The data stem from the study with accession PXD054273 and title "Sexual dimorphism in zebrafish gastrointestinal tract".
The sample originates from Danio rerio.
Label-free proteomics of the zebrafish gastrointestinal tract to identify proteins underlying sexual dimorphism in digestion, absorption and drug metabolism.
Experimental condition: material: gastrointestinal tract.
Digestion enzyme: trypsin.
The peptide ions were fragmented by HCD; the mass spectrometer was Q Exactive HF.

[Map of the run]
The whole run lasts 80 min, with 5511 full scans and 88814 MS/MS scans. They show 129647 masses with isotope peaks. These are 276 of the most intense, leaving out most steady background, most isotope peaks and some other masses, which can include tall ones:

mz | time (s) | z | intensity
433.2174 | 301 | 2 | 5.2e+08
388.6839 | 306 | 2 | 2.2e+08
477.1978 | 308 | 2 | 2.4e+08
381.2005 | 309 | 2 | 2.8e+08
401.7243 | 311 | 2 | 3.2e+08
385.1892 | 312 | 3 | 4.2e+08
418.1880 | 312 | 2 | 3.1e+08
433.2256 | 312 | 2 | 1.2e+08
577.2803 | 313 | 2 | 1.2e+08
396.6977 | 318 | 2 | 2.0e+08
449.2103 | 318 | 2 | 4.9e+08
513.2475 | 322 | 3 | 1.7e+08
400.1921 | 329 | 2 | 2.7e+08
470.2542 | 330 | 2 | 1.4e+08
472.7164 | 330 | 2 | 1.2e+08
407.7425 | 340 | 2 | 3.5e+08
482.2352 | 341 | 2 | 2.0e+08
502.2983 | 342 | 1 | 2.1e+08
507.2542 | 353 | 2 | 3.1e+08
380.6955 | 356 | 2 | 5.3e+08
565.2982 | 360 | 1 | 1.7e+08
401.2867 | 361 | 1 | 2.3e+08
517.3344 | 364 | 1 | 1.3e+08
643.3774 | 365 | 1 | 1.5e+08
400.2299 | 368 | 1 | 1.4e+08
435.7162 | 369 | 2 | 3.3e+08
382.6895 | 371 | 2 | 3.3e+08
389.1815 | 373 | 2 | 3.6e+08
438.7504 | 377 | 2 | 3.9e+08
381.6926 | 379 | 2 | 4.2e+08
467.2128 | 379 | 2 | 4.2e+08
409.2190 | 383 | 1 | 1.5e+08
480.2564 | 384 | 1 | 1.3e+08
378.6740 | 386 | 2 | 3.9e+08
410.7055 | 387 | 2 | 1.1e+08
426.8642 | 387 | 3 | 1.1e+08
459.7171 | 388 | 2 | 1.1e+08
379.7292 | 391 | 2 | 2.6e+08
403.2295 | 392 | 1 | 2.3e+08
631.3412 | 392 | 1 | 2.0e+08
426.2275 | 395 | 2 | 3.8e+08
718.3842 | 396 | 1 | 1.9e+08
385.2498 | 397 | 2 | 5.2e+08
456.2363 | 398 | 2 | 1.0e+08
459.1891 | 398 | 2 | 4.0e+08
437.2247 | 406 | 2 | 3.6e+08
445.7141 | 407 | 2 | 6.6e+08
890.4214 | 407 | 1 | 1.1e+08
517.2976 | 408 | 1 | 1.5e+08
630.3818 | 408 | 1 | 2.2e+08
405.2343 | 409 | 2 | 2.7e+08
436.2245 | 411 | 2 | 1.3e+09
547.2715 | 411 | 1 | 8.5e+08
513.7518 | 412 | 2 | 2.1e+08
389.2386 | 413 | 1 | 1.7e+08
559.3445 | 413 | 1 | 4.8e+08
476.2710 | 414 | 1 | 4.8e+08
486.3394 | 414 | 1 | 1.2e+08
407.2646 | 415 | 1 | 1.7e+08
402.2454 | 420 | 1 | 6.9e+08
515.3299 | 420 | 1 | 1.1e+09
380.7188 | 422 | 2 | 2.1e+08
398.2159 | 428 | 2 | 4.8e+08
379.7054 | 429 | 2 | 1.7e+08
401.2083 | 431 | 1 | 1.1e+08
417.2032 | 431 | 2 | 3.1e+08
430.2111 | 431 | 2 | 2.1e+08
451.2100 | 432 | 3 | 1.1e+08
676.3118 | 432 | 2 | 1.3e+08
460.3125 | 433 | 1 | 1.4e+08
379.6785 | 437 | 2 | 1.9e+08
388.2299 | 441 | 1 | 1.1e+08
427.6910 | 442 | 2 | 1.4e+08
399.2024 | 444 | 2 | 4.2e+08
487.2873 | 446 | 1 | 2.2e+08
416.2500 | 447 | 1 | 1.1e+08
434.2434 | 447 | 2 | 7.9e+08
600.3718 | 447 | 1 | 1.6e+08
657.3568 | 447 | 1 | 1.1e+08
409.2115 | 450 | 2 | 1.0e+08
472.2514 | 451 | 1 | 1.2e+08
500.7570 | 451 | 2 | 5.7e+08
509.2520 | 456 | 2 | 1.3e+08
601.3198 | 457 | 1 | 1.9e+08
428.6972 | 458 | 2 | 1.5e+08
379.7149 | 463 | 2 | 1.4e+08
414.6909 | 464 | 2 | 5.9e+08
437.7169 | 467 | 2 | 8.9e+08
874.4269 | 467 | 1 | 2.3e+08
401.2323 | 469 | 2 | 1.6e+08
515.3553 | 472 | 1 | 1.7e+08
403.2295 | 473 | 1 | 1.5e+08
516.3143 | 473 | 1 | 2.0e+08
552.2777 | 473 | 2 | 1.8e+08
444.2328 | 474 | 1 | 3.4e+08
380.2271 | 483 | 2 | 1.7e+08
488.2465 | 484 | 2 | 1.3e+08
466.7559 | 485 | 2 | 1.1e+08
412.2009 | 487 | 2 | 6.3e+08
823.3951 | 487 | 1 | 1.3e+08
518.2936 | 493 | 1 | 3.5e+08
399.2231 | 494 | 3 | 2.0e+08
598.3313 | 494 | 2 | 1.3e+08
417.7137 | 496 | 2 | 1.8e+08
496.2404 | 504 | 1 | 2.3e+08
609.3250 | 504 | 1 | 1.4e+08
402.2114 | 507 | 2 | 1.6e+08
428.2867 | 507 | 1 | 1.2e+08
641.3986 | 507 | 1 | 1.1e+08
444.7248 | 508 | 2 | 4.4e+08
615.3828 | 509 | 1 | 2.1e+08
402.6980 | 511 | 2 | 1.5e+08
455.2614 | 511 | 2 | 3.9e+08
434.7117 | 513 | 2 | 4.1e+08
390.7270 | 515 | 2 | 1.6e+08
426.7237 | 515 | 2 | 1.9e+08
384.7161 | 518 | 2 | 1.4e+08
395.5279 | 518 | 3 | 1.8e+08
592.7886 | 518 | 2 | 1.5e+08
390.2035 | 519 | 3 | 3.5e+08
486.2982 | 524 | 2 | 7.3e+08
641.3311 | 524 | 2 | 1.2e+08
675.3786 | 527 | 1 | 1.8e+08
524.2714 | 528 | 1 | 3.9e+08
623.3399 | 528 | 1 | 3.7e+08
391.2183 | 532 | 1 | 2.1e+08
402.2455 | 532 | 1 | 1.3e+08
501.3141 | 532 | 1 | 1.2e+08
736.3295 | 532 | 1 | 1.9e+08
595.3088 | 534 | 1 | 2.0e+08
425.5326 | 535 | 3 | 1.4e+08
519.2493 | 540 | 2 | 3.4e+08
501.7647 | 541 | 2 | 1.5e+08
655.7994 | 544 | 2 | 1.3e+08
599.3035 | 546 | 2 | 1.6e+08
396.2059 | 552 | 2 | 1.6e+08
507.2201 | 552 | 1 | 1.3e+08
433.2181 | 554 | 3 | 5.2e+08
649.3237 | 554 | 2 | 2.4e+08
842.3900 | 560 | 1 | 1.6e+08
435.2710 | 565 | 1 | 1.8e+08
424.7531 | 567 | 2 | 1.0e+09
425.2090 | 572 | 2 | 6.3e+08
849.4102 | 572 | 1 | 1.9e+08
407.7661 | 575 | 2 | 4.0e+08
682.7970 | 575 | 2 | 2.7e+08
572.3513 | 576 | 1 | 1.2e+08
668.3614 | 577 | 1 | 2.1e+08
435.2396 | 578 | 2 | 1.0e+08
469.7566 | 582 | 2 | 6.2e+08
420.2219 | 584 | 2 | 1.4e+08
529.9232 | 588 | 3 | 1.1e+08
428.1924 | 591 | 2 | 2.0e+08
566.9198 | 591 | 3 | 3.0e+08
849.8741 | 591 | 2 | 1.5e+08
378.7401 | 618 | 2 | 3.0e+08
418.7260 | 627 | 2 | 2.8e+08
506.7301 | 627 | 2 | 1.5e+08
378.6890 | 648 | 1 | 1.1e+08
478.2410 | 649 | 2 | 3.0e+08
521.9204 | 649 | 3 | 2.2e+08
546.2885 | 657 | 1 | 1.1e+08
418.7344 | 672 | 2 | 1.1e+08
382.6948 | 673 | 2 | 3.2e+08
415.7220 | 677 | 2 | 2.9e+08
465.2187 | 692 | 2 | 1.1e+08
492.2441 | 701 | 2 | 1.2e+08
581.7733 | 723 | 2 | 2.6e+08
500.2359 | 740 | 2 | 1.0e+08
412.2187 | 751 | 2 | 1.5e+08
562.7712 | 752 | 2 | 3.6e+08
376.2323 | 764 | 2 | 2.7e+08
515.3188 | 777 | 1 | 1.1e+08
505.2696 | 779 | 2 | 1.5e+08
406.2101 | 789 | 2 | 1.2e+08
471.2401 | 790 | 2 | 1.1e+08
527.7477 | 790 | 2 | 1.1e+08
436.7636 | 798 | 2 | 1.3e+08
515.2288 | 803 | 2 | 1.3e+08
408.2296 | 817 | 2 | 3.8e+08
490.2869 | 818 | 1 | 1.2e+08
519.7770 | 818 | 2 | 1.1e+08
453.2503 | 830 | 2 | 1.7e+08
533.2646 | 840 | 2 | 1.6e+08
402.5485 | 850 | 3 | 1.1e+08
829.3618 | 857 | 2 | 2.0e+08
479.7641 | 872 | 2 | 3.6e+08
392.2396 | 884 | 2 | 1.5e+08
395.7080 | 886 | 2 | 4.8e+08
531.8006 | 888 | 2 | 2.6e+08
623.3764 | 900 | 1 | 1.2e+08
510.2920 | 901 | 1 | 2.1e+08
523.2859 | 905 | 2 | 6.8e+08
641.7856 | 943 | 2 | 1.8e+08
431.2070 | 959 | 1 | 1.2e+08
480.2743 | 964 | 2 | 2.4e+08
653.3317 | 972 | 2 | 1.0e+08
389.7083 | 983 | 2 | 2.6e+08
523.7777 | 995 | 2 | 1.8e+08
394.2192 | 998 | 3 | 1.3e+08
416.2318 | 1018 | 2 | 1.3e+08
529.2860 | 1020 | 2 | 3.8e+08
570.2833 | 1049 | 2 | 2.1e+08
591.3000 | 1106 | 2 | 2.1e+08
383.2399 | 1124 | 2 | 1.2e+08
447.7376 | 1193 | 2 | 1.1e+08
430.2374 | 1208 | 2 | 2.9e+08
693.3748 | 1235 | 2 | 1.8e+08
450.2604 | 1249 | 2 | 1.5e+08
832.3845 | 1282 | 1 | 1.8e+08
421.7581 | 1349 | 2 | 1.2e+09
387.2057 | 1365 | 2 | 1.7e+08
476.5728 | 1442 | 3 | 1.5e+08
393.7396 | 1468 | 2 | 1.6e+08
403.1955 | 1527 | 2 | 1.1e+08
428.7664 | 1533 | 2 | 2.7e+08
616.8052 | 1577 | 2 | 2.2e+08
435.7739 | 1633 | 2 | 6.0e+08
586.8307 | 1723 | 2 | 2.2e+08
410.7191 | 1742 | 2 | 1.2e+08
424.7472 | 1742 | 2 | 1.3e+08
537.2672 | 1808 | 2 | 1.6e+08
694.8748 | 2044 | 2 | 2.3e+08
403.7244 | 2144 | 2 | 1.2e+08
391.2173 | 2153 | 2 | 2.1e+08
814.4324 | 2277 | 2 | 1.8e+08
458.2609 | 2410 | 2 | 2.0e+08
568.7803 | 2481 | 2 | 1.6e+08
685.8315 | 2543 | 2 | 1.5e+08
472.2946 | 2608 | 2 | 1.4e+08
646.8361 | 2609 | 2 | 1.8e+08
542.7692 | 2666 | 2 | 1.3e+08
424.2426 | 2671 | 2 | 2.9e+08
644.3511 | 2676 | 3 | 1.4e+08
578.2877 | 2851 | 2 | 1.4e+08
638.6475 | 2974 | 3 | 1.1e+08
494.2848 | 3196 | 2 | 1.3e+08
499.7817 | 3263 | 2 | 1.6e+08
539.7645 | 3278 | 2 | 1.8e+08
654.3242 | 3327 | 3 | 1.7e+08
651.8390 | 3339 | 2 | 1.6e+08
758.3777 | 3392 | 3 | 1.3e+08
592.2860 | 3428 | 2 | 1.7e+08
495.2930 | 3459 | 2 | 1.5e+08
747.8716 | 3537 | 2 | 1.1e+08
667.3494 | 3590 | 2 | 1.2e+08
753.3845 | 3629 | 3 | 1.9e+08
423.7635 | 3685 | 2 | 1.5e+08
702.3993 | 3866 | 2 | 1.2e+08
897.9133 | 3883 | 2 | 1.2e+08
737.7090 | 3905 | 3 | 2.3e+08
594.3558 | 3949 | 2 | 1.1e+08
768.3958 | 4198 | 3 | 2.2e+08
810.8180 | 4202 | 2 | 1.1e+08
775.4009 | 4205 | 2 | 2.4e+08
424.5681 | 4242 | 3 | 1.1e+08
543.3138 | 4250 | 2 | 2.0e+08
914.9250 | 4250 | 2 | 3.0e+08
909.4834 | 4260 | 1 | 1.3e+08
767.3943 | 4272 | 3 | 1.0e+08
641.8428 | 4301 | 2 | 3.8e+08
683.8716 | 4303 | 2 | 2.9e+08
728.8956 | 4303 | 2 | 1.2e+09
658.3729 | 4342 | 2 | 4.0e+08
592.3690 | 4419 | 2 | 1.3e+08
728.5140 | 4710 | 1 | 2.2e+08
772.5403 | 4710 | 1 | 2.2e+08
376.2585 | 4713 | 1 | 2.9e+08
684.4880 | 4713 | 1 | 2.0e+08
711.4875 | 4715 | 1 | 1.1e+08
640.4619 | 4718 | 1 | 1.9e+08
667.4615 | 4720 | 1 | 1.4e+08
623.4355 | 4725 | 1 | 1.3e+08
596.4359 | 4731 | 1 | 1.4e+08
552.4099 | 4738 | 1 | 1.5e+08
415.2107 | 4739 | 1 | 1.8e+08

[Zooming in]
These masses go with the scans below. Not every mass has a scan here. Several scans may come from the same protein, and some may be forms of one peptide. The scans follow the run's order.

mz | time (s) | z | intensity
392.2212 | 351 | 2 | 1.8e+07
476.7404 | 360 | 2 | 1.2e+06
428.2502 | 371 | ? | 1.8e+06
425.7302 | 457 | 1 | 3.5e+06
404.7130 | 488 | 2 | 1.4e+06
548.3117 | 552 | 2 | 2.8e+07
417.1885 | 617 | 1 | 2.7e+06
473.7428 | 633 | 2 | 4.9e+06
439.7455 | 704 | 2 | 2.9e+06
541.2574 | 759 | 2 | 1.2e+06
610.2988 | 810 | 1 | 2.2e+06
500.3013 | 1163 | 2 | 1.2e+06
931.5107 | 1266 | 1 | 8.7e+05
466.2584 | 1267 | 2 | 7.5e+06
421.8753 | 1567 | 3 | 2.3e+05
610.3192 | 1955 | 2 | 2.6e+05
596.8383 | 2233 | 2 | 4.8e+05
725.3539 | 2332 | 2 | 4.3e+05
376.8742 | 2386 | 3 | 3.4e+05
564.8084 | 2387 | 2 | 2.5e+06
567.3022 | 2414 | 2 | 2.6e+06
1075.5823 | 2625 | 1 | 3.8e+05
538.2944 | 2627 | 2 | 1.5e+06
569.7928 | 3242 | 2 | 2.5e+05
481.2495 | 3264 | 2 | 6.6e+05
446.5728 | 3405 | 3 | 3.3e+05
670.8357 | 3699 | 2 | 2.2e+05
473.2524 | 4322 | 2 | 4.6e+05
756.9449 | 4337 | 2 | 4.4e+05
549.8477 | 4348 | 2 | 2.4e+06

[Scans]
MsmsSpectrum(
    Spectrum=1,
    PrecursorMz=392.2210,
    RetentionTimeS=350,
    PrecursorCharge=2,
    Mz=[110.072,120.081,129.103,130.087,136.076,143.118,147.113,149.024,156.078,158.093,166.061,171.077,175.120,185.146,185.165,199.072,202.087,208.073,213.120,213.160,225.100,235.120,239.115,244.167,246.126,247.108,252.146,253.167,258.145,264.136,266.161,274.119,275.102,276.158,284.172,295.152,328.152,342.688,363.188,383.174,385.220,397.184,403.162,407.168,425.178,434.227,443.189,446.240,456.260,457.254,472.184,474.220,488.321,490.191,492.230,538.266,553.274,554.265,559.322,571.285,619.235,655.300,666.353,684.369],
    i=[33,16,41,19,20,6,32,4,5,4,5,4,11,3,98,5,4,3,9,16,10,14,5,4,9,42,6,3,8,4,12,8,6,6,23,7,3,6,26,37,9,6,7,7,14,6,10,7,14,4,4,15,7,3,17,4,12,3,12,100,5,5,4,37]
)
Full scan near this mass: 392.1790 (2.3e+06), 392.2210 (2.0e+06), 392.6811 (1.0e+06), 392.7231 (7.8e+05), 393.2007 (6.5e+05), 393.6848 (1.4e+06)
ID: VIDATHK (98%)
From: Dihydropyrimidinase (dpys, B1H1J6)
What each peak is: y1 = 147.113, y2 = 284.172, y3 = 385.220, y4 = 456.260, y5 = 571.285, y6 = 684.369, y6^2 = 342.688, b2 = 213.160, y1-H2O = 129.103, y1-NH3 = 130.087, y2-H2O = 266.161, y5-H2O = 553.274, y6-H2O = 666.353, a2 = 185.165, internal-TH = 239.115, internal-DATH = 425.178, Imm-H = 110.072

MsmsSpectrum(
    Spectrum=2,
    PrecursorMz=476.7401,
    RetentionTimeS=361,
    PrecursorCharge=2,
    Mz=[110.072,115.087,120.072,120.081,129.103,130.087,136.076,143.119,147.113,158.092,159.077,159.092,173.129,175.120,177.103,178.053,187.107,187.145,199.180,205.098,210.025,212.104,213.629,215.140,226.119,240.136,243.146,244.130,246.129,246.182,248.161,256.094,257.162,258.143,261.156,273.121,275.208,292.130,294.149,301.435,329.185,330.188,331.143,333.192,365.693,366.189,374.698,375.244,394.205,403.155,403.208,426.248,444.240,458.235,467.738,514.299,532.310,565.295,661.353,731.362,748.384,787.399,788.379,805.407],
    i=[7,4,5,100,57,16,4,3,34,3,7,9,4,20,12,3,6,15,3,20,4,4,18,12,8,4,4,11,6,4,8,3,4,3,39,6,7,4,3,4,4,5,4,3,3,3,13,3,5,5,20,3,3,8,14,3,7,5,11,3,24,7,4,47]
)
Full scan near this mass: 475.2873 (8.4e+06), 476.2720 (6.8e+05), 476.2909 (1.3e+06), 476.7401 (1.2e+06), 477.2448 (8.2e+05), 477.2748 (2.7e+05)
ID: FGSEEQKK (99%)
From: Short-chain specific acyl-CoA dehydrogenase, mitochondrial (acads, Q6AXI7)
What each peak is: y1 = 147.113, y2 = 275.208, y4 = 532.310, y5 = 661.353, y6 = 748.384, y6^2 = 374.698, y7 = 805.407, y7^2 = 403.208, b2 = 205.098, b3 = 292.130, y1-H2O = 129.103, y1-NH3 = 130.087, y4-H2O = 514.299, y4-NH3^2 = 258.143, y6-NH3 = 731.362, y6-H2O^2 = 365.693, y7-H2O = 787.399, y7-NH3 = 788.379, y7-H2O^2 = 394.205, a2 = 177.103, precursor-H2O^2 = 467.738, internal-QK = 257.162, Imm-F = 120.081

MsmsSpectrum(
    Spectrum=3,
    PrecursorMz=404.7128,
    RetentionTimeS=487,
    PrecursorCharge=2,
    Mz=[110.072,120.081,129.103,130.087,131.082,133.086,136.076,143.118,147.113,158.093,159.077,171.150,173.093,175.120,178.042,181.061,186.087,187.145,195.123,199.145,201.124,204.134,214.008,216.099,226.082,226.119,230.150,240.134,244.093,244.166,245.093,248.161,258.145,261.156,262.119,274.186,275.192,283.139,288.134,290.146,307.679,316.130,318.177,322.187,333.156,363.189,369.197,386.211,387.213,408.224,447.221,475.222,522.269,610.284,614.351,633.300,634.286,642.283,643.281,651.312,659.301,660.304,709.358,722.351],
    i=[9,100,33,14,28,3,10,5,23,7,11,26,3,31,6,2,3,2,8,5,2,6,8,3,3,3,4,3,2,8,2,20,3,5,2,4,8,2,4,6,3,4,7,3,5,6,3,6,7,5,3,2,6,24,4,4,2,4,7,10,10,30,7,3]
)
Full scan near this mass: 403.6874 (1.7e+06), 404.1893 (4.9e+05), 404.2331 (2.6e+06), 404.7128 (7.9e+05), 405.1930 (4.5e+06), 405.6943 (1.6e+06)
ID: VVYENGK (95%)
From: Dihydropyrimidinase (dpys, B1H1J6)
What each peak is: y1 = 147.113, y2 = 204.134, y3 = 318.177, y4 = 447.221, y5 = 610.284, y6 = 709.358, b2 = 199.145, y1-H2O = 129.103, y1-NH3 = 130.087, a2 = 171.150, Imm-Y = 136.076

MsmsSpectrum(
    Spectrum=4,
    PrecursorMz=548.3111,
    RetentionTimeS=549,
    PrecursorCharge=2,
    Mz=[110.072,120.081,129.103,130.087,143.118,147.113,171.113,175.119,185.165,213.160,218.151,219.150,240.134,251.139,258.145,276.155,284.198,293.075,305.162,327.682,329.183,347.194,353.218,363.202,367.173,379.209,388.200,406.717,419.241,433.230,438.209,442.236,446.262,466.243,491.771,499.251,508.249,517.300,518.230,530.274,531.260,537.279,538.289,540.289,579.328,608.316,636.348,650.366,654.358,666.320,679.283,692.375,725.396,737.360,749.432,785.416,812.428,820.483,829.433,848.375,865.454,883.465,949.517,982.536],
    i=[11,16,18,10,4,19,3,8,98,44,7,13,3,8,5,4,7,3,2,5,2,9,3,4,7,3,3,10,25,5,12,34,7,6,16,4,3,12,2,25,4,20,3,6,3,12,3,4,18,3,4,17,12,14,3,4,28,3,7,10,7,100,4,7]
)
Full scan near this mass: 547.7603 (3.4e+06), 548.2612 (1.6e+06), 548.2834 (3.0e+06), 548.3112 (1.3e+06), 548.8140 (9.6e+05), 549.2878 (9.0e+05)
ID: LVASAHAVAEK (99%)
From: 3'(2'),5'-bisphosphate nucleotidase 1 isoform X1 (bpnt1, A0ACD6B7E4)
What each peak is: y1 = 147.113, y2 = 276.155, y3 = 347.194, y4 = 446.262, y5 = 517.300, y6 = 654.358, y6^2 = 327.682, y7 = 725.396, y7^2 = 363.202, y8 = 812.428, y8^2 = 406.717, y9 = 883.465, y9^2 = 442.236, y10 = 982.536, y10^2 = 491.771, b2 = 213.160, b3 = 284.198, b6 = 579.328, b7 = 650.366, b8 = 749.432, b10 = 949.517, y1-H2O = 129.103, y1-NH3 = 130.087, y2-H2O = 258.145, y3-H2O = 329.183, y6-H2O = 636.348, y9-H2O = 865.454, y9-H2O^2 = 433.230, b4-H2O = 353.218, a2 = 185.165, internal-VA-CO = 143.118, internal-VA = 171.113, internal-ASAH = 367.173, internal-AHAV = 379.209, Imm-H = 110.072

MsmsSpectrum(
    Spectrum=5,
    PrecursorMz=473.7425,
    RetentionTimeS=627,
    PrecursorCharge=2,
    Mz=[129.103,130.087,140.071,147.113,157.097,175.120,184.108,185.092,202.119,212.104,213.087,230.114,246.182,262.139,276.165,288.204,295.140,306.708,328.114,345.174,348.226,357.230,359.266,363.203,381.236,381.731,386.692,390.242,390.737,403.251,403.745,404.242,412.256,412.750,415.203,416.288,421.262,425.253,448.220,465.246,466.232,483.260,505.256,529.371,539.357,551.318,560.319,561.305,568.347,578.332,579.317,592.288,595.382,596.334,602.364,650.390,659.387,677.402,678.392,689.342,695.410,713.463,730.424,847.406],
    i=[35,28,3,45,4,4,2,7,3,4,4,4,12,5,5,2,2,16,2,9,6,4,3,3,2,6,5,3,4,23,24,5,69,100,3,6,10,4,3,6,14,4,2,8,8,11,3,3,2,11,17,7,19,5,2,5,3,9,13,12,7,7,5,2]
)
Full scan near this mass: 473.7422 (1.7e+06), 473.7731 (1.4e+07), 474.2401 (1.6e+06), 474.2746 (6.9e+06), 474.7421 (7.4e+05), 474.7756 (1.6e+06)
ID: VGTPSAVC(+57.02)R (90%)
From: Dihydropyrimidinase (dpys, B1H1J6)
What each peak is: y1 = 175.120, y4 = 505.256, y5 = 592.288, y6 = 689.342, y6^2 = 345.174, y8 = 847.406, b2 = 157.097, y7-H2O^2 = 386.692, y8-H2O^2 = 415.203, a2 = 129.103

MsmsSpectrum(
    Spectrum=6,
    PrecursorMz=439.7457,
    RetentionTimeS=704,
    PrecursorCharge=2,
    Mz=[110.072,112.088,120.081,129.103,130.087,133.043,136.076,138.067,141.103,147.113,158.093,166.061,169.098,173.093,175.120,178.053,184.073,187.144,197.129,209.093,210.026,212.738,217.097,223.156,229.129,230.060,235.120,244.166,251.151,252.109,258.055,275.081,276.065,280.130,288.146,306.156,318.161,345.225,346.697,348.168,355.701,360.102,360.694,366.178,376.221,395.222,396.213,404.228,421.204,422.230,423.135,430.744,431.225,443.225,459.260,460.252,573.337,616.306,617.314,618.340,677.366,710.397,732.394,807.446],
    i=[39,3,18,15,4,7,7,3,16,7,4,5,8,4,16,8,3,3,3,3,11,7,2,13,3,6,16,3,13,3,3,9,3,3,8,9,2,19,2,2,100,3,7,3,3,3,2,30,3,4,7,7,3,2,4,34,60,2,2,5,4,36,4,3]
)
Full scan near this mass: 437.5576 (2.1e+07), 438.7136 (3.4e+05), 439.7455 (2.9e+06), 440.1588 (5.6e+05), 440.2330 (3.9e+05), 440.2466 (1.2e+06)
ID: APHLDVAR (99%)
From: Acyl-CoA:lysophosphatidylglycerol acyltransferase 1 (lpgat1, Q4KMD5)
What each peak is: y1 = 175.120, y3 = 345.225, y4 = 460.252, y5 = 573.337, y6 = 710.397, y6^2 = 355.701, y7 = 807.446, y7^2 = 404.228, b2 = 169.098, b3 = 306.156, y1-NH3 = 158.093, y2-NH3 = 229.129, y4-NH3 = 443.225, y6-H2O^2 = 346.697, y7-H2O^2 = 395.222, b3-H2O = 288.146, a2 = 141.103, precursor-H2O^2 = 430.744, internal-HL-CO = 223.156, internal-PH = 235.120, internal-HL = 251.151, internal-HLD = 366.178, Imm-H = 110.072, Imm-R-NH3 = 112.088

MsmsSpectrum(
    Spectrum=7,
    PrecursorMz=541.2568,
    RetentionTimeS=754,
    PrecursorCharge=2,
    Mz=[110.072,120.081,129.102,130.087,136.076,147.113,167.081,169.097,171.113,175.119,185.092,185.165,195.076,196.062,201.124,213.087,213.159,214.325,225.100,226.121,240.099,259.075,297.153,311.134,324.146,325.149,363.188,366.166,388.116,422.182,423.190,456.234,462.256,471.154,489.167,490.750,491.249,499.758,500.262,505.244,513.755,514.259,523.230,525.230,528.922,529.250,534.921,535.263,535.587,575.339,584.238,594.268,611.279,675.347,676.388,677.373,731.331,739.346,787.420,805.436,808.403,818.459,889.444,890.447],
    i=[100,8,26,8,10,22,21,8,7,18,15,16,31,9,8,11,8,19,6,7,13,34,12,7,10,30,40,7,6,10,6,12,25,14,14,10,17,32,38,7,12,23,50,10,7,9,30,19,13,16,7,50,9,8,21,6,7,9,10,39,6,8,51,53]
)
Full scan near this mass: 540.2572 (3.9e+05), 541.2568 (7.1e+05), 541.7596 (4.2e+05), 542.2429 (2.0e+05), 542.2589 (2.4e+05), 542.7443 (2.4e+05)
ID: EM(+15.99)ETLVSEK (99%)
From: Dihydropyrimidinase (dpys, B1H1J6)
What each peak is: y1 = 147.113, y3 = 363.188, y4 = 462.256, y5 = 575.339, y6 = 676.388, y7 = 805.436, y1-H2O = 129.102, y1-NH3 = 130.087, y7-H2O = 787.420, b2-CH4SO = 213.087, b2-H2O = 259.075, b3-H2O = 388.116, b4-H2O = 489.167

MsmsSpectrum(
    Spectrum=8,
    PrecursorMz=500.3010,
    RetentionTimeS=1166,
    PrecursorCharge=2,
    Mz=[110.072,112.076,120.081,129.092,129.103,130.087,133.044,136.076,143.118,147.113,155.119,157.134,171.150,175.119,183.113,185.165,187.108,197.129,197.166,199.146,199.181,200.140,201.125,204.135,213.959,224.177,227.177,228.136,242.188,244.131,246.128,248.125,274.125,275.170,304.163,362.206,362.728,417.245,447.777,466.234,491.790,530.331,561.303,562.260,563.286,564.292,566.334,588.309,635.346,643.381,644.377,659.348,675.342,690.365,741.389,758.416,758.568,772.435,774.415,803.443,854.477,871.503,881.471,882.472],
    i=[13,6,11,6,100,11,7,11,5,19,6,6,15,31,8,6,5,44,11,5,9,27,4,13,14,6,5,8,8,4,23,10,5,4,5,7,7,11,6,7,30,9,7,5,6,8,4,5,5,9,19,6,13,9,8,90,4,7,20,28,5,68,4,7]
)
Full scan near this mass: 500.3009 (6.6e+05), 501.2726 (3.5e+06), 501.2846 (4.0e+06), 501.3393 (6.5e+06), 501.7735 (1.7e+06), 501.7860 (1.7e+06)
ID: KLNNLLER (99%)
From: Glycosylphosphatidylinositol anchor attachment 1 protein (gpaa1, A0AC58H8W0)
What each peak is: y1 = 175.119, y2 = 304.163, y3 = 417.245, y4 = 530.331, y5 = 644.377, y6 = 758.416, y7 = 871.503, b2 = 242.188, y6-NH3 = 741.389, y7-NH3 = 854.477, b2-H2O = 224.177, b5-NH3 = 566.334, precursor-NH3^2 = 491.790

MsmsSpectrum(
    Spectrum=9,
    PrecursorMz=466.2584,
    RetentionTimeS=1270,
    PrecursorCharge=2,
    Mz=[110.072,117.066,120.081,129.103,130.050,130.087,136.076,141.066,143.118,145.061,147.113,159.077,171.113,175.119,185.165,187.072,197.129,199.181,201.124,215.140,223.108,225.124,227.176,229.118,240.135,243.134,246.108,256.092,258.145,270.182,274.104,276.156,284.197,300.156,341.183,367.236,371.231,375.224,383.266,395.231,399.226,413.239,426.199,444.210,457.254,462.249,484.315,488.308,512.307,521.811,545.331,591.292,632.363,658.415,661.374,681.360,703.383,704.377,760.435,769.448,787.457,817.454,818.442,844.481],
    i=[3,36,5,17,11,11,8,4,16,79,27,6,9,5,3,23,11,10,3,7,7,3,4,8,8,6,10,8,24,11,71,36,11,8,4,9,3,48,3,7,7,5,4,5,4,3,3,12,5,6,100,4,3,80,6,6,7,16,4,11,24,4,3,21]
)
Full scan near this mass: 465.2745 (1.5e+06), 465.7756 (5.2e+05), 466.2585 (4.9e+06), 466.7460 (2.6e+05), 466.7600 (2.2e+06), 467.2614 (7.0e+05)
ID: SGELGIVEK (99%)
From: 3'(2'),5'-bisphosphate nucleotidase 1 isoform X1 (bpnt1, A0ACD6B7E4)
What each peak is: y1 = 147.113, y2 = 276.156, y3 = 375.224, y4 = 488.308, y5 = 545.331, y6 = 658.415, y7 = 787.457, y8 = 844.481, b2 = 145.061, b3 = 274.104, b5 = 444.210, y1-H2O = 129.103, y1-NH3 = 130.087, y2-H2O = 258.145, y7-H2O = 769.448, b3-H2O = 256.092, b5-H2O = 426.199, a2 = 117.066, a3 = 246.108, precursor-H2O^2 = 457.254, internal-LG-CO = 143.118, internal-GE-CO = 159.077, internal-LG = 171.113, internal-GE = 187.072, internal-VE-CO = 201.124, internal-EL-CO = 215.140, internal-EL-H2O = 225.124, internal-VE = 229.118, internal-EL = 243.134, internal-GIV = 270.182, internal-LGI = 284.197, internal-GEL = 300.156, internal-LGIV = 383.266, internal-GIVE = 399.226, internal-ELGI = 413.239

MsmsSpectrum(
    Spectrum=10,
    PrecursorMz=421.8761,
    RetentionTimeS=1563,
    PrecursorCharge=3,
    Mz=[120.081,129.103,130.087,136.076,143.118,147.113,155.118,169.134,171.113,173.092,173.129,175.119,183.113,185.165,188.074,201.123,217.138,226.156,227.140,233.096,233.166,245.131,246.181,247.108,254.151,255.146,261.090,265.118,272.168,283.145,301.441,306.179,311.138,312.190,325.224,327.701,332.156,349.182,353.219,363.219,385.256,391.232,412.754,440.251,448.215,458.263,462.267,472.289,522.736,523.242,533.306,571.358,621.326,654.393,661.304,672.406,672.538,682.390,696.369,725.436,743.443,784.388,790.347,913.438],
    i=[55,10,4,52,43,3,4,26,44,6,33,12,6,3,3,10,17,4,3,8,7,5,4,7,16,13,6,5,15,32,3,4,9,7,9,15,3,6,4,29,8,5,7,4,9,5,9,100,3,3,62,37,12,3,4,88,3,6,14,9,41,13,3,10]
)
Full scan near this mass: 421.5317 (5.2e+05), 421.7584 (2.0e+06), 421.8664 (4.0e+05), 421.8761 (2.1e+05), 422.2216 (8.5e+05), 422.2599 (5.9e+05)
ID: FLVNEGYEHR (25%)
From: Protein HIRA (hira, A2CEX6), if the peptide is right
What each peak is: y1 = 175.119, y5 = 661.304, y6 = 790.347, a2 = 233.166, Imm-F = 120.081, Imm-Y = 136.076
Likely also present: VATVSLPR/2 at m/z 421.76, with b2 = 171.113, y3 = 385.256, b5 = 458.263, y4 = 472.289, y5 = 571.358, y6 = 672.406, y7 = 743.443

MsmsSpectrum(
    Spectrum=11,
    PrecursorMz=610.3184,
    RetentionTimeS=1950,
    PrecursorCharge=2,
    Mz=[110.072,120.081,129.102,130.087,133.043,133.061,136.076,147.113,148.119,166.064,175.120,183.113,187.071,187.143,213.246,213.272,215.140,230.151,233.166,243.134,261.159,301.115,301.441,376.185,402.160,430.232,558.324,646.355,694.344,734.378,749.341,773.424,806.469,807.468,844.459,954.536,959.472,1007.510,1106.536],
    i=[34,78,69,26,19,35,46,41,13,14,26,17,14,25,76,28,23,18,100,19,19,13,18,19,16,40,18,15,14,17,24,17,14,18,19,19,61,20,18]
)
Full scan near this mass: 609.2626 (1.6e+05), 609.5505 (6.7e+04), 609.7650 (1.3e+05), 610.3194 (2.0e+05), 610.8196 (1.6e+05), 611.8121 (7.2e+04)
ID: IFDANTKPSLN (99%)
From: UDP-glucose 6-dehydrogenase (ugdh, A8WGP7)
What each peak is: y1 = 133.061, y4 = 430.232, y5 = 558.324, y7 = 773.424, y8 = 844.459, y9 = 959.472, y10 = 1106.536, b2 = 261.159, b3 = 376.185, a2 = 233.166, internal-DAN = 301.115, internal-DANT = 402.160, Imm-F = 120.081

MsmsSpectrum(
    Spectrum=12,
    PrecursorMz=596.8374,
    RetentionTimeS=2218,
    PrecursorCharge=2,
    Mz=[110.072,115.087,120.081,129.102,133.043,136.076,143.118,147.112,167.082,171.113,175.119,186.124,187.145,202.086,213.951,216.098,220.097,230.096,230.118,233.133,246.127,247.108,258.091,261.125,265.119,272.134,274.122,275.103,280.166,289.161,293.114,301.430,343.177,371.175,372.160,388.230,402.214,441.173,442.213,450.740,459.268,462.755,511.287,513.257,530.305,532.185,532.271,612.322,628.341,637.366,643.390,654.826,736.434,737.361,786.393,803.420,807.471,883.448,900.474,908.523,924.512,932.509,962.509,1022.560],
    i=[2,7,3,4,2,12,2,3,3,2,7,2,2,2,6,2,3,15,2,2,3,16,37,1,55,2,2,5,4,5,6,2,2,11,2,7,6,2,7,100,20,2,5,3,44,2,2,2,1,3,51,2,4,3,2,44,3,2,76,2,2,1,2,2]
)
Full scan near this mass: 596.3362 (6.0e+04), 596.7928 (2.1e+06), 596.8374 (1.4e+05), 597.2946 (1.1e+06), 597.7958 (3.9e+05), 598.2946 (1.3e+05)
ID: VANTAVYLVSR (60%)
From: 2-hydroxyacylsphingosine 1-beta-galactosyltransferase isoform X1 (ugt8, A0AC58J1H7), if the peptide is right
What each peak is: y1 = 175.119, y5 = 637.366, y6 = 736.434, y7 = 807.471, y8 = 908.523, y9 = 1022.560, b2 = 171.113, a2 = 143.118, Imm-Y = 136.076

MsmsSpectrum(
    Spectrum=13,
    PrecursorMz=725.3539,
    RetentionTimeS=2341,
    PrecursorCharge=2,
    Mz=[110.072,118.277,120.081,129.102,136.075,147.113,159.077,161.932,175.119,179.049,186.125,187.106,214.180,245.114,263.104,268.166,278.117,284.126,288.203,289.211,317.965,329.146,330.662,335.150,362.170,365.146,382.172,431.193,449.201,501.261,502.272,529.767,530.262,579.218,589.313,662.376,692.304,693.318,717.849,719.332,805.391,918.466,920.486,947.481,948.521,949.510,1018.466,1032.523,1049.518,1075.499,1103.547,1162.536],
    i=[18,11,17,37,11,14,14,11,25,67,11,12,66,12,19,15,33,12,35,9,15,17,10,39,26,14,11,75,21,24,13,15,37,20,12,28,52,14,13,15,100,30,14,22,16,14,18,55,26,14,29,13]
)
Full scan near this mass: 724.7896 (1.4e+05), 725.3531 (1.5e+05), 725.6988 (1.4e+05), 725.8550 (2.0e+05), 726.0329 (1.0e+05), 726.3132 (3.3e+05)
ID: ASSTANIILEDC(+57.02)R (99%)
From: Short-chain specific acyl-CoA dehydrogenase, mitochondrial (acads, Q6AXI7)
What each peak is: y1 = 175.119, y2 = 335.150, y4 = 579.218, y5 = 692.304, y6 = 805.391, y7 = 918.466, y8 = 1032.523, y9 = 1103.547, b2 = 159.077, b4-H2O = 329.146

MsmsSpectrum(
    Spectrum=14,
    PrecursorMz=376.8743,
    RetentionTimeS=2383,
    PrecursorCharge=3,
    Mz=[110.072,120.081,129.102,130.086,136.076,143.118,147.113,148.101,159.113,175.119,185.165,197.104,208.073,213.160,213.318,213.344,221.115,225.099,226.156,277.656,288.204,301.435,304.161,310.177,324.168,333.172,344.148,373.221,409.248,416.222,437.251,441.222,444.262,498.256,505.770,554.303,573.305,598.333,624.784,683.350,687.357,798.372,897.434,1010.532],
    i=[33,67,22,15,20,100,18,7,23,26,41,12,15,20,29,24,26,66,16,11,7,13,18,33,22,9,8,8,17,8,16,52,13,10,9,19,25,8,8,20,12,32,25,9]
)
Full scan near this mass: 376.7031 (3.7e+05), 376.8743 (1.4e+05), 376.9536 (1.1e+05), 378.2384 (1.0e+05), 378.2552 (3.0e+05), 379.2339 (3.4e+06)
ID: KPFAEFVYK (99%)
From: Dihydropyrimidinase (dpys, B1H1J6)
What each peak is: y1 = 147.113, y2 = 310.177, y3 = 409.248, b2 = 226.156, b3 = 373.221, b4 = 444.262, b5 = 573.305, y1-H2O = 129.102, y1-NH3 = 130.086, Imm-F = 120.081, Imm-Y = 136.076

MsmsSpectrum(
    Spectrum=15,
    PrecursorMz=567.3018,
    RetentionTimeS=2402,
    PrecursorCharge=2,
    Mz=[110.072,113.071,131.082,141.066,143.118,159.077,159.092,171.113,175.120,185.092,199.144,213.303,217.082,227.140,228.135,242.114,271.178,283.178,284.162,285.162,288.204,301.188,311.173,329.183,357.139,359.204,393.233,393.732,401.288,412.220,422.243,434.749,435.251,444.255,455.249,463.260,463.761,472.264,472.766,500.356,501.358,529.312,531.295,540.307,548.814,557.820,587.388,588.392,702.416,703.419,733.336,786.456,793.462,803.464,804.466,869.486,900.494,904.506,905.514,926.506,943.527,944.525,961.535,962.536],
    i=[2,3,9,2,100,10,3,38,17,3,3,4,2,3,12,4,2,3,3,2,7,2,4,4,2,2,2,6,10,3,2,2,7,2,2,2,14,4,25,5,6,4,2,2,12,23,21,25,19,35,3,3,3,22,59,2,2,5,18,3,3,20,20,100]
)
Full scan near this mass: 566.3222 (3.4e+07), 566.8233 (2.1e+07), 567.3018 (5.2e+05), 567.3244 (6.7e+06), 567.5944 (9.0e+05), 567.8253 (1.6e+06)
ID: NREWM(+15.99)LIR (45%); NPETGSIFIR (15%)
What each peak is under the best match: y1 = 175.120, y2 = 288.204, y3 = 401.288, y2-NH3 = 271.178, y4-NH3 = 531.295, Imm-W = 159.092
Likely also present: GLGTTDSVLIR/2 at m/z 566.32, with b2 = 171.113, b3 = 228.135, b4 = 329.183, y4 = 500.356, y5 = 587.388, y6 = 702.416, y7 = 803.464, y8 = 904.506, y9 = 961.535

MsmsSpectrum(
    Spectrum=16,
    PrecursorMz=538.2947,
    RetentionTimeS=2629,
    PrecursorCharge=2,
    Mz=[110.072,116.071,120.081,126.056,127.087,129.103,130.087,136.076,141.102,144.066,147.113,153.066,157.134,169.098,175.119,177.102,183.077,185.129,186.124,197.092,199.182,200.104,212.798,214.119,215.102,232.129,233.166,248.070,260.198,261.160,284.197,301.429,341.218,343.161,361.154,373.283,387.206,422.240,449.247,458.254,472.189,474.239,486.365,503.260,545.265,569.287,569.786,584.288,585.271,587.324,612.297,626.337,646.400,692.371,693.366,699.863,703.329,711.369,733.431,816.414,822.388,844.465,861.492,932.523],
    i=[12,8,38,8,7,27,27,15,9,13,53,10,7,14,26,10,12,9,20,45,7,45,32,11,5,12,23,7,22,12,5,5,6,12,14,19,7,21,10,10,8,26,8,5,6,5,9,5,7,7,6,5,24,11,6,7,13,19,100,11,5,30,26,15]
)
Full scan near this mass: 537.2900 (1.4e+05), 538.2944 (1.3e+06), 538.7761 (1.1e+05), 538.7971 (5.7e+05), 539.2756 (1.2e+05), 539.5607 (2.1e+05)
ID: (+42.01)-TAQSC(+57.02)ILIK (99%)
From: Dihydropyrimidinase (dpys, B1H1J6)
What each peak is: y1 = 147.113, y2 = 260.198, y3 = 373.283, y4 = 486.365, y5 = 646.400, y6 = 733.431, y7 = 861.492, y8 = 932.523, b1 = 144.066, b2 = 215.102, b3 = 343.161, y1-H2O = 129.103, y1-NH3 = 130.087, y7-NH3 = 844.465, y7-H2O^2 = 422.240, y8-NH3^2 = 458.254, b2-H2O = 197.092, a1 = 116.071, internal-AQ = 200.104, internal-SC(+57.02) = 248.070, internal-SC(+57.02)I = 361.154, internal-C(+57.02)IL = 387.206, internal-SC(+57.02)IL = 474.239

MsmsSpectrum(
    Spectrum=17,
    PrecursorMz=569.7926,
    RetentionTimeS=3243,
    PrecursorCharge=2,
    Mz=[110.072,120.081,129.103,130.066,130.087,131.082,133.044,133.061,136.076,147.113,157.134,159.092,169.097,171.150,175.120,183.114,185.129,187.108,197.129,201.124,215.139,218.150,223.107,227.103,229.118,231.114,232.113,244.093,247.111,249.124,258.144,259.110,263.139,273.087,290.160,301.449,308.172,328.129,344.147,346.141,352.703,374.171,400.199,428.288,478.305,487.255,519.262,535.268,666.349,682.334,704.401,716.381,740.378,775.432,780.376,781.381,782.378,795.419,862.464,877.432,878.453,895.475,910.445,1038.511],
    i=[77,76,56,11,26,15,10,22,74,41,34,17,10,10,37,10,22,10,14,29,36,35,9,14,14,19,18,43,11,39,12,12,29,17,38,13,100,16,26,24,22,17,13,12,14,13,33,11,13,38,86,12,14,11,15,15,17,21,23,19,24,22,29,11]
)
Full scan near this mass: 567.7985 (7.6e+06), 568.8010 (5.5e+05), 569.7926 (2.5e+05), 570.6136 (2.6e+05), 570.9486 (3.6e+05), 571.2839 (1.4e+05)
ID: EFSAPEFIAK (99%)
From: Probable N-acetyltransferase camello (nat8, A0A8M1PSN6)
What each peak is: y1 = 147.113, y2 = 218.150, y4 = 478.305, y6 = 704.401, y6^2 = 352.703, y7 = 775.432, y8 = 862.464, y1-H2O = 129.103, y1-NH3 = 130.087, y2-NH3 = 201.124, b2-H2O = 259.110, b3-H2O = 346.141, a2 = 249.124, internal-PEF = 374.171, internal-PEFI = 487.255, Imm-F = 120.081
Likely also present: LDDLYGTWR/2 at m/z 569.78, with y1 = 175.120, b2 = 229.118, b3 = 344.147, y5 = 682.334, y6 = 795.419, y7 = 910.445

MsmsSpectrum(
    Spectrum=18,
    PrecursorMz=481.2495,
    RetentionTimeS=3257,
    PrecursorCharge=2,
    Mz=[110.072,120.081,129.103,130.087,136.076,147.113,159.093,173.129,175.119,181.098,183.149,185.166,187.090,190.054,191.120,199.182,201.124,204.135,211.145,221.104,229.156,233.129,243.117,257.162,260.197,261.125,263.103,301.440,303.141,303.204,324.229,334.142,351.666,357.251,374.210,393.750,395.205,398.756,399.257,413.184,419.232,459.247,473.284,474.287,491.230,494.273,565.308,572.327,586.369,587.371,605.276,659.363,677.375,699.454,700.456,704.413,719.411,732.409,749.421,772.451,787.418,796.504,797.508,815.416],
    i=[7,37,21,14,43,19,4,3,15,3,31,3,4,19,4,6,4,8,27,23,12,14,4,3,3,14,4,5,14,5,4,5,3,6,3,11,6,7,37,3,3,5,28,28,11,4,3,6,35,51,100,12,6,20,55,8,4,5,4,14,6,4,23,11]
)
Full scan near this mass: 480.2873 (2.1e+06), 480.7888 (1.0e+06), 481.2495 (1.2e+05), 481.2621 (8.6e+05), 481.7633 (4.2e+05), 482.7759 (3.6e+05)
ID: (+42.01)-M(+15.99)LSLFHR (90%)
From: ADP-ribosylation factor-like 8Bb (arl8bb, F1RBH2)
What each peak is: y1 = 175.119, y3 = 459.247, y4 = 572.327, y5 = 659.363, y6 = 772.451, b1 = 190.054, b2 = 303.141, Imm-H = 110.072, Imm-F = 120.081
Likely also present: YPLIGQLR/2 at m/z 480.29, with b2 = 261.125, b3 = 374.210, y4 = 473.284, y5 = 586.369, y6 = 699.454, y7 = 796.504

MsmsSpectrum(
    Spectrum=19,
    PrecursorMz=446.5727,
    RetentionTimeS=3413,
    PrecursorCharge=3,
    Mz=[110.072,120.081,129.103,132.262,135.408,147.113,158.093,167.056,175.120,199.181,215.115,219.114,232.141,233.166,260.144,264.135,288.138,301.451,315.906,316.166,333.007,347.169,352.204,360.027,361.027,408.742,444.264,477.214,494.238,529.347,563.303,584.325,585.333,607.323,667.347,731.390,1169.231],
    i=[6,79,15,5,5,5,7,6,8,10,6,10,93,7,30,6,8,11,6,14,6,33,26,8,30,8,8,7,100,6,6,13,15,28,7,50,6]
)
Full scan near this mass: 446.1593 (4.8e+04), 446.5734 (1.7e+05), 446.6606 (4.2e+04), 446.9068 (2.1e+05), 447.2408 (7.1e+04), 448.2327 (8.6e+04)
ID: (+43.01)-MLKPAFIFDGR (80%)
From: UDP-glucose 6-dehydrogenase (ugdh, A8WGP7), if the peptide is right
What each peak is: y1 = 175.120, y2 = 232.141, y3 = 347.169, y4 = 494.238, y5 = 607.323, b2 = 288.138, b5 = 584.325, b6 = 731.390, y1-NH3 = 158.093, y2-NH3 = 215.115, y4-NH3 = 477.214, a2 = 260.144, internal-AF = 219.114, internal-PAF = 316.166, internal-KPAF = 444.264, Imm-F = 120.081

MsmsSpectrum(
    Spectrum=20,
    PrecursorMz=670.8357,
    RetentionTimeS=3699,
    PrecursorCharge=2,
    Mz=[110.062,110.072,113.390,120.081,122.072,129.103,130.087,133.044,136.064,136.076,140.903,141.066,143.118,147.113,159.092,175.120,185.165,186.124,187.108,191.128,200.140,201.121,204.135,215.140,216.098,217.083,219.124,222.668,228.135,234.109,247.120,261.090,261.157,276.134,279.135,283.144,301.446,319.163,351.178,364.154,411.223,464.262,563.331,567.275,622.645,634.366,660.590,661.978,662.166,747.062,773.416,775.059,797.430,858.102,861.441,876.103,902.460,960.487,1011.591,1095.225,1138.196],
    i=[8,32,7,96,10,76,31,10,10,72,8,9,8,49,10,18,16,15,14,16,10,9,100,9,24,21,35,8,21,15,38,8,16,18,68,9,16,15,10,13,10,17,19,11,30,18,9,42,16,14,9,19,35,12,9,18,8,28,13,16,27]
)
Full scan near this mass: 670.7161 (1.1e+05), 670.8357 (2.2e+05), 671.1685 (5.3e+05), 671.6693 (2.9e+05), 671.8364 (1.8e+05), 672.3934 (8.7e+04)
ID: VNHLVAYYFQS (99%)
From: Caspase 21 (casp21, E7F386)
What each peak is: y2 = 234.109, b3 = 351.178, b4 = 464.262, b5 = 563.331, b6 = 634.366, b7 = 797.430, b8 = 960.487, y2-H2O = 216.098, y2-NH3 = 217.083, y3-NH3 = 364.154, a2 = 186.124, Imm-H = 110.072, Imm-F = 120.081, Imm-Y = 136.076

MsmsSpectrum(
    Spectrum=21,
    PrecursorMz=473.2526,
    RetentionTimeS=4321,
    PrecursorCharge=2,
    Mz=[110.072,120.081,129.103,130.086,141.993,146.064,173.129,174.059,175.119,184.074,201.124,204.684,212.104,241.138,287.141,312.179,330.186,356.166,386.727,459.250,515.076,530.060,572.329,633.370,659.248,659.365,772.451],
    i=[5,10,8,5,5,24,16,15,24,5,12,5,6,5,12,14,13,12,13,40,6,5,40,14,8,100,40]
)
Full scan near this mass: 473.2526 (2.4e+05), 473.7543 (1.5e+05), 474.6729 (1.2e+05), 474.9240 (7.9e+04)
Relative to scan 18, this peptide measures about 15.99 Da lighter. Shared peaks include scan 18's y1, y3, y4, y5 and y6. Moved by the same mass: scan 18's b1 to 174.059, b2 to 287.141.
ID: (+42.01)-MLSLFHR (99%)
From: ADP-ribosylation factor-like 8Bb (arl8bb, F1RBH2)
What each peak is: y1 = 175.119, y2 = 312.179, y3 = 459.250, y4 = 572.329, y5 = 659.365, y5^2 = 330.186, y6 = 772.451, y6^2 = 386.727, b1 = 174.059, b2 = 287.141, b3-H2O = 356.166, a1 = 146.064, internal-LS-CO = 173.129, internal-LS = 201.124, Imm-H = 110.072, Imm-F = 120.081

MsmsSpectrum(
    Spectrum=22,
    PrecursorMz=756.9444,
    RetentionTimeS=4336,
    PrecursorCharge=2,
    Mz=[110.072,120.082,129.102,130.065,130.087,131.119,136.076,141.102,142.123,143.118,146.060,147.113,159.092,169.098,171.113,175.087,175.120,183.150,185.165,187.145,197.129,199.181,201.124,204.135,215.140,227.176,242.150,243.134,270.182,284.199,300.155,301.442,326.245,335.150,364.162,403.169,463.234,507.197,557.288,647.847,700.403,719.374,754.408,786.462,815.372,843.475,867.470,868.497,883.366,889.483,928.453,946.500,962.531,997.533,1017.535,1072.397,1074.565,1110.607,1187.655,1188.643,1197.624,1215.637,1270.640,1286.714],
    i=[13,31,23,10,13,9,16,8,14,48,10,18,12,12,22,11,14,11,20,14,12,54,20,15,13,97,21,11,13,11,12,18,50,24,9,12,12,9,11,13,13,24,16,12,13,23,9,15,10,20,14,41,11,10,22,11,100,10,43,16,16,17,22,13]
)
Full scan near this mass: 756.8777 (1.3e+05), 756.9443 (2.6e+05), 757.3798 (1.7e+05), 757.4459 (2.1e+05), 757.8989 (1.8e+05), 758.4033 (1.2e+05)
ID: ILVIGAGGLGC(+57.02)ELLK (99%)
From: NEDD8-activating enzyme E1 catalytic subunit (uba3, Q7ZVX6)
What each peak is: y1 = 147.113, y6 = 719.374, y8 = 889.483, y9 = 946.500, y10 = 1017.535, y11 = 1074.565, y12 = 1187.655, y13 = 1286.714, y14^2 = 700.403, b2 = 227.176, b3 = 326.245, y1-H2O = 129.102, y1-NH3 = 130.087, a2 = 199.181, internal-IG-CO = 143.118, internal-IG = 171.113, internal-EL-CO = 215.140, internal-IGA = 242.150, internal-EL = 243.134, internal-VIG = 270.182

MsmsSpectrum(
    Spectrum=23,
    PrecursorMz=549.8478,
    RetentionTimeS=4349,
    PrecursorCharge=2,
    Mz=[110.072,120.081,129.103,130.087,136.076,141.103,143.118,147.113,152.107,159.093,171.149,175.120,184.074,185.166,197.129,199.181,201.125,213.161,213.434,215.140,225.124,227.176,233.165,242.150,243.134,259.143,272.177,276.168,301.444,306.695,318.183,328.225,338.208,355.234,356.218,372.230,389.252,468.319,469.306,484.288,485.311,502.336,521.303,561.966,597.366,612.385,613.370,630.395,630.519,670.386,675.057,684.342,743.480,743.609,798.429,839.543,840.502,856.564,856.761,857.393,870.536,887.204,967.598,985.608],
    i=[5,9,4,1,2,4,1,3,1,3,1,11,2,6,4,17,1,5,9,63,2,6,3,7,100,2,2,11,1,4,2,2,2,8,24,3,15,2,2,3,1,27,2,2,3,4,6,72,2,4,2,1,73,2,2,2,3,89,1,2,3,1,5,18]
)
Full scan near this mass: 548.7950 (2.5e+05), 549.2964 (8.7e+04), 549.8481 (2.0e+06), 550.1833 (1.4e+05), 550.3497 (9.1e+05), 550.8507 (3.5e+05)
ID: LEIIQILTR (99%)
From: Caspase 21 (casp21, E7F386)
What each peak is: y1 = 175.120, y2 = 276.168, y3 = 389.252, y4 = 502.336, y5 = 630.395, y6 = 743.480, y7 = 856.564, y8 = 985.608, b2 = 243.134, b3 = 356.218, b4 = 469.306, b5 = 597.366, y2-NH3 = 259.143, y4-NH3 = 485.311, y5-H2O = 612.385, y5-NH3 = 613.370, y5-H2O^2 = 306.695, y7-NH3 = 839.543, y8-H2O = 967.598, b2-H2O = 225.124, b3-H2O = 338.208, a2 = 215.140, a3 = 328.225, internal-II-CO = 199.181, internal-II = 227.176, internal-IQ = 242.150, internal-IIQ = 355.234, internal-IIQI = 468.319

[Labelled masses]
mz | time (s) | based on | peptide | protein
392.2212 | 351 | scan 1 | VIDATHK | dpys
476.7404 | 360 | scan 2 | FGSEEQKK | acads
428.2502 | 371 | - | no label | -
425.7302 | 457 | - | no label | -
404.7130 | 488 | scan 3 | VVYENGK | dpys
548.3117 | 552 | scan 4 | LVASAHAVAEK | bpnt1
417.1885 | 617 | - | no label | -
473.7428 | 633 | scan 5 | VGTPSAVC(+57.02)R | dpys
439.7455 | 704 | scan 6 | APHLDVAR | lpgat1
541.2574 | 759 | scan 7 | EM(+15.99)ETLVSEK | dpys
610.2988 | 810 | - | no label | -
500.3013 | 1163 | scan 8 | KLNNLLER | gpaa1
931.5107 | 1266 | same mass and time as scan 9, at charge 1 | SGELGIVEK | bpnt1
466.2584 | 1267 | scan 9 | SGELGIVEK | bpnt1
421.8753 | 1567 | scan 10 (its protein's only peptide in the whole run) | FLVNEGYEHR (only a guess) | hira, if the peptide is right (rests on one peptide)
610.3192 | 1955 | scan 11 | IFDANTKPSLN | ugdh
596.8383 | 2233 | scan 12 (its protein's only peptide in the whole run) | VANTAVYLVSR (uncertain) | ugt8, if the peptide is right (rests on one peptide)
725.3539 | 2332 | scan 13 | ASSTANIILEDC(+57.02)R | acads
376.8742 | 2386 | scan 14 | KPFAEFVYK | dpys
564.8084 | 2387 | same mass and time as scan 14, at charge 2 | KPFAEFVYK | dpys
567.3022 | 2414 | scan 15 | NREWM(+15.99)LIR (only a guess) | -
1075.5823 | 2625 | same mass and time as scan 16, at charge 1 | (+42.01)-TAQSC(+57.02)ILIK | dpys
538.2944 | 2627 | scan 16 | (+42.01)-TAQSC(+57.02)ILIK | dpys
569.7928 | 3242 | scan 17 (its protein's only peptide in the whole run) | EFSAPEFIAK | nat8 (rests on one peptide)
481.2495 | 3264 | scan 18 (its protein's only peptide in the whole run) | (+42.01)-M(+15.99)LSLFHR | arl8bb (rests on one peptide)
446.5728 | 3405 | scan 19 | (+43.01)-MLKPAFIFDGR (uncertain) | ugdh, if the peptide is right
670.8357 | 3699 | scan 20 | VNHLVAYYFQS | casp21
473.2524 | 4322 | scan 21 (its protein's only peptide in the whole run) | (+42.01)-MLSLFHR | arl8bb (rests on one peptide)
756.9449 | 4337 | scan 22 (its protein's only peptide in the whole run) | ILVIGAGGLGC(+57.02)ELLK | uba3 (rests on one peptide)
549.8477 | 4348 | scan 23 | LEIIQILTR | casp21

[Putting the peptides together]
- Scans 1, 3, 5, 7, 14 and 16: 6 peptides of Dihydropyrimidinase (dpys, B1H1J6). These scans cover residues 2-10, 47-53, 141-149, 442-448, 462-470 and 478-486 of its 500 residues.
- Scans 2 and 13: 2 peptides of Short-chain specific acyl-CoA dehydrogenase, mitochondrial (acads, Q6AXI7). These scans cover residues 123-130 and 228-240 of its 405 residues.
- Scans 4 and 9: 2 peptides of 3'(2'),5'-bisphosphate nucleotidase 1 isoform X1 (bpnt1, A0ACD6B7E4). These scans cover residues 11-21 and 32-40 of its 331 residues.
- Scans 20 and 23: 2 peptides of Caspase 21 (casp21, E7F386). These scans cover residues 212-231 of its 266 residues.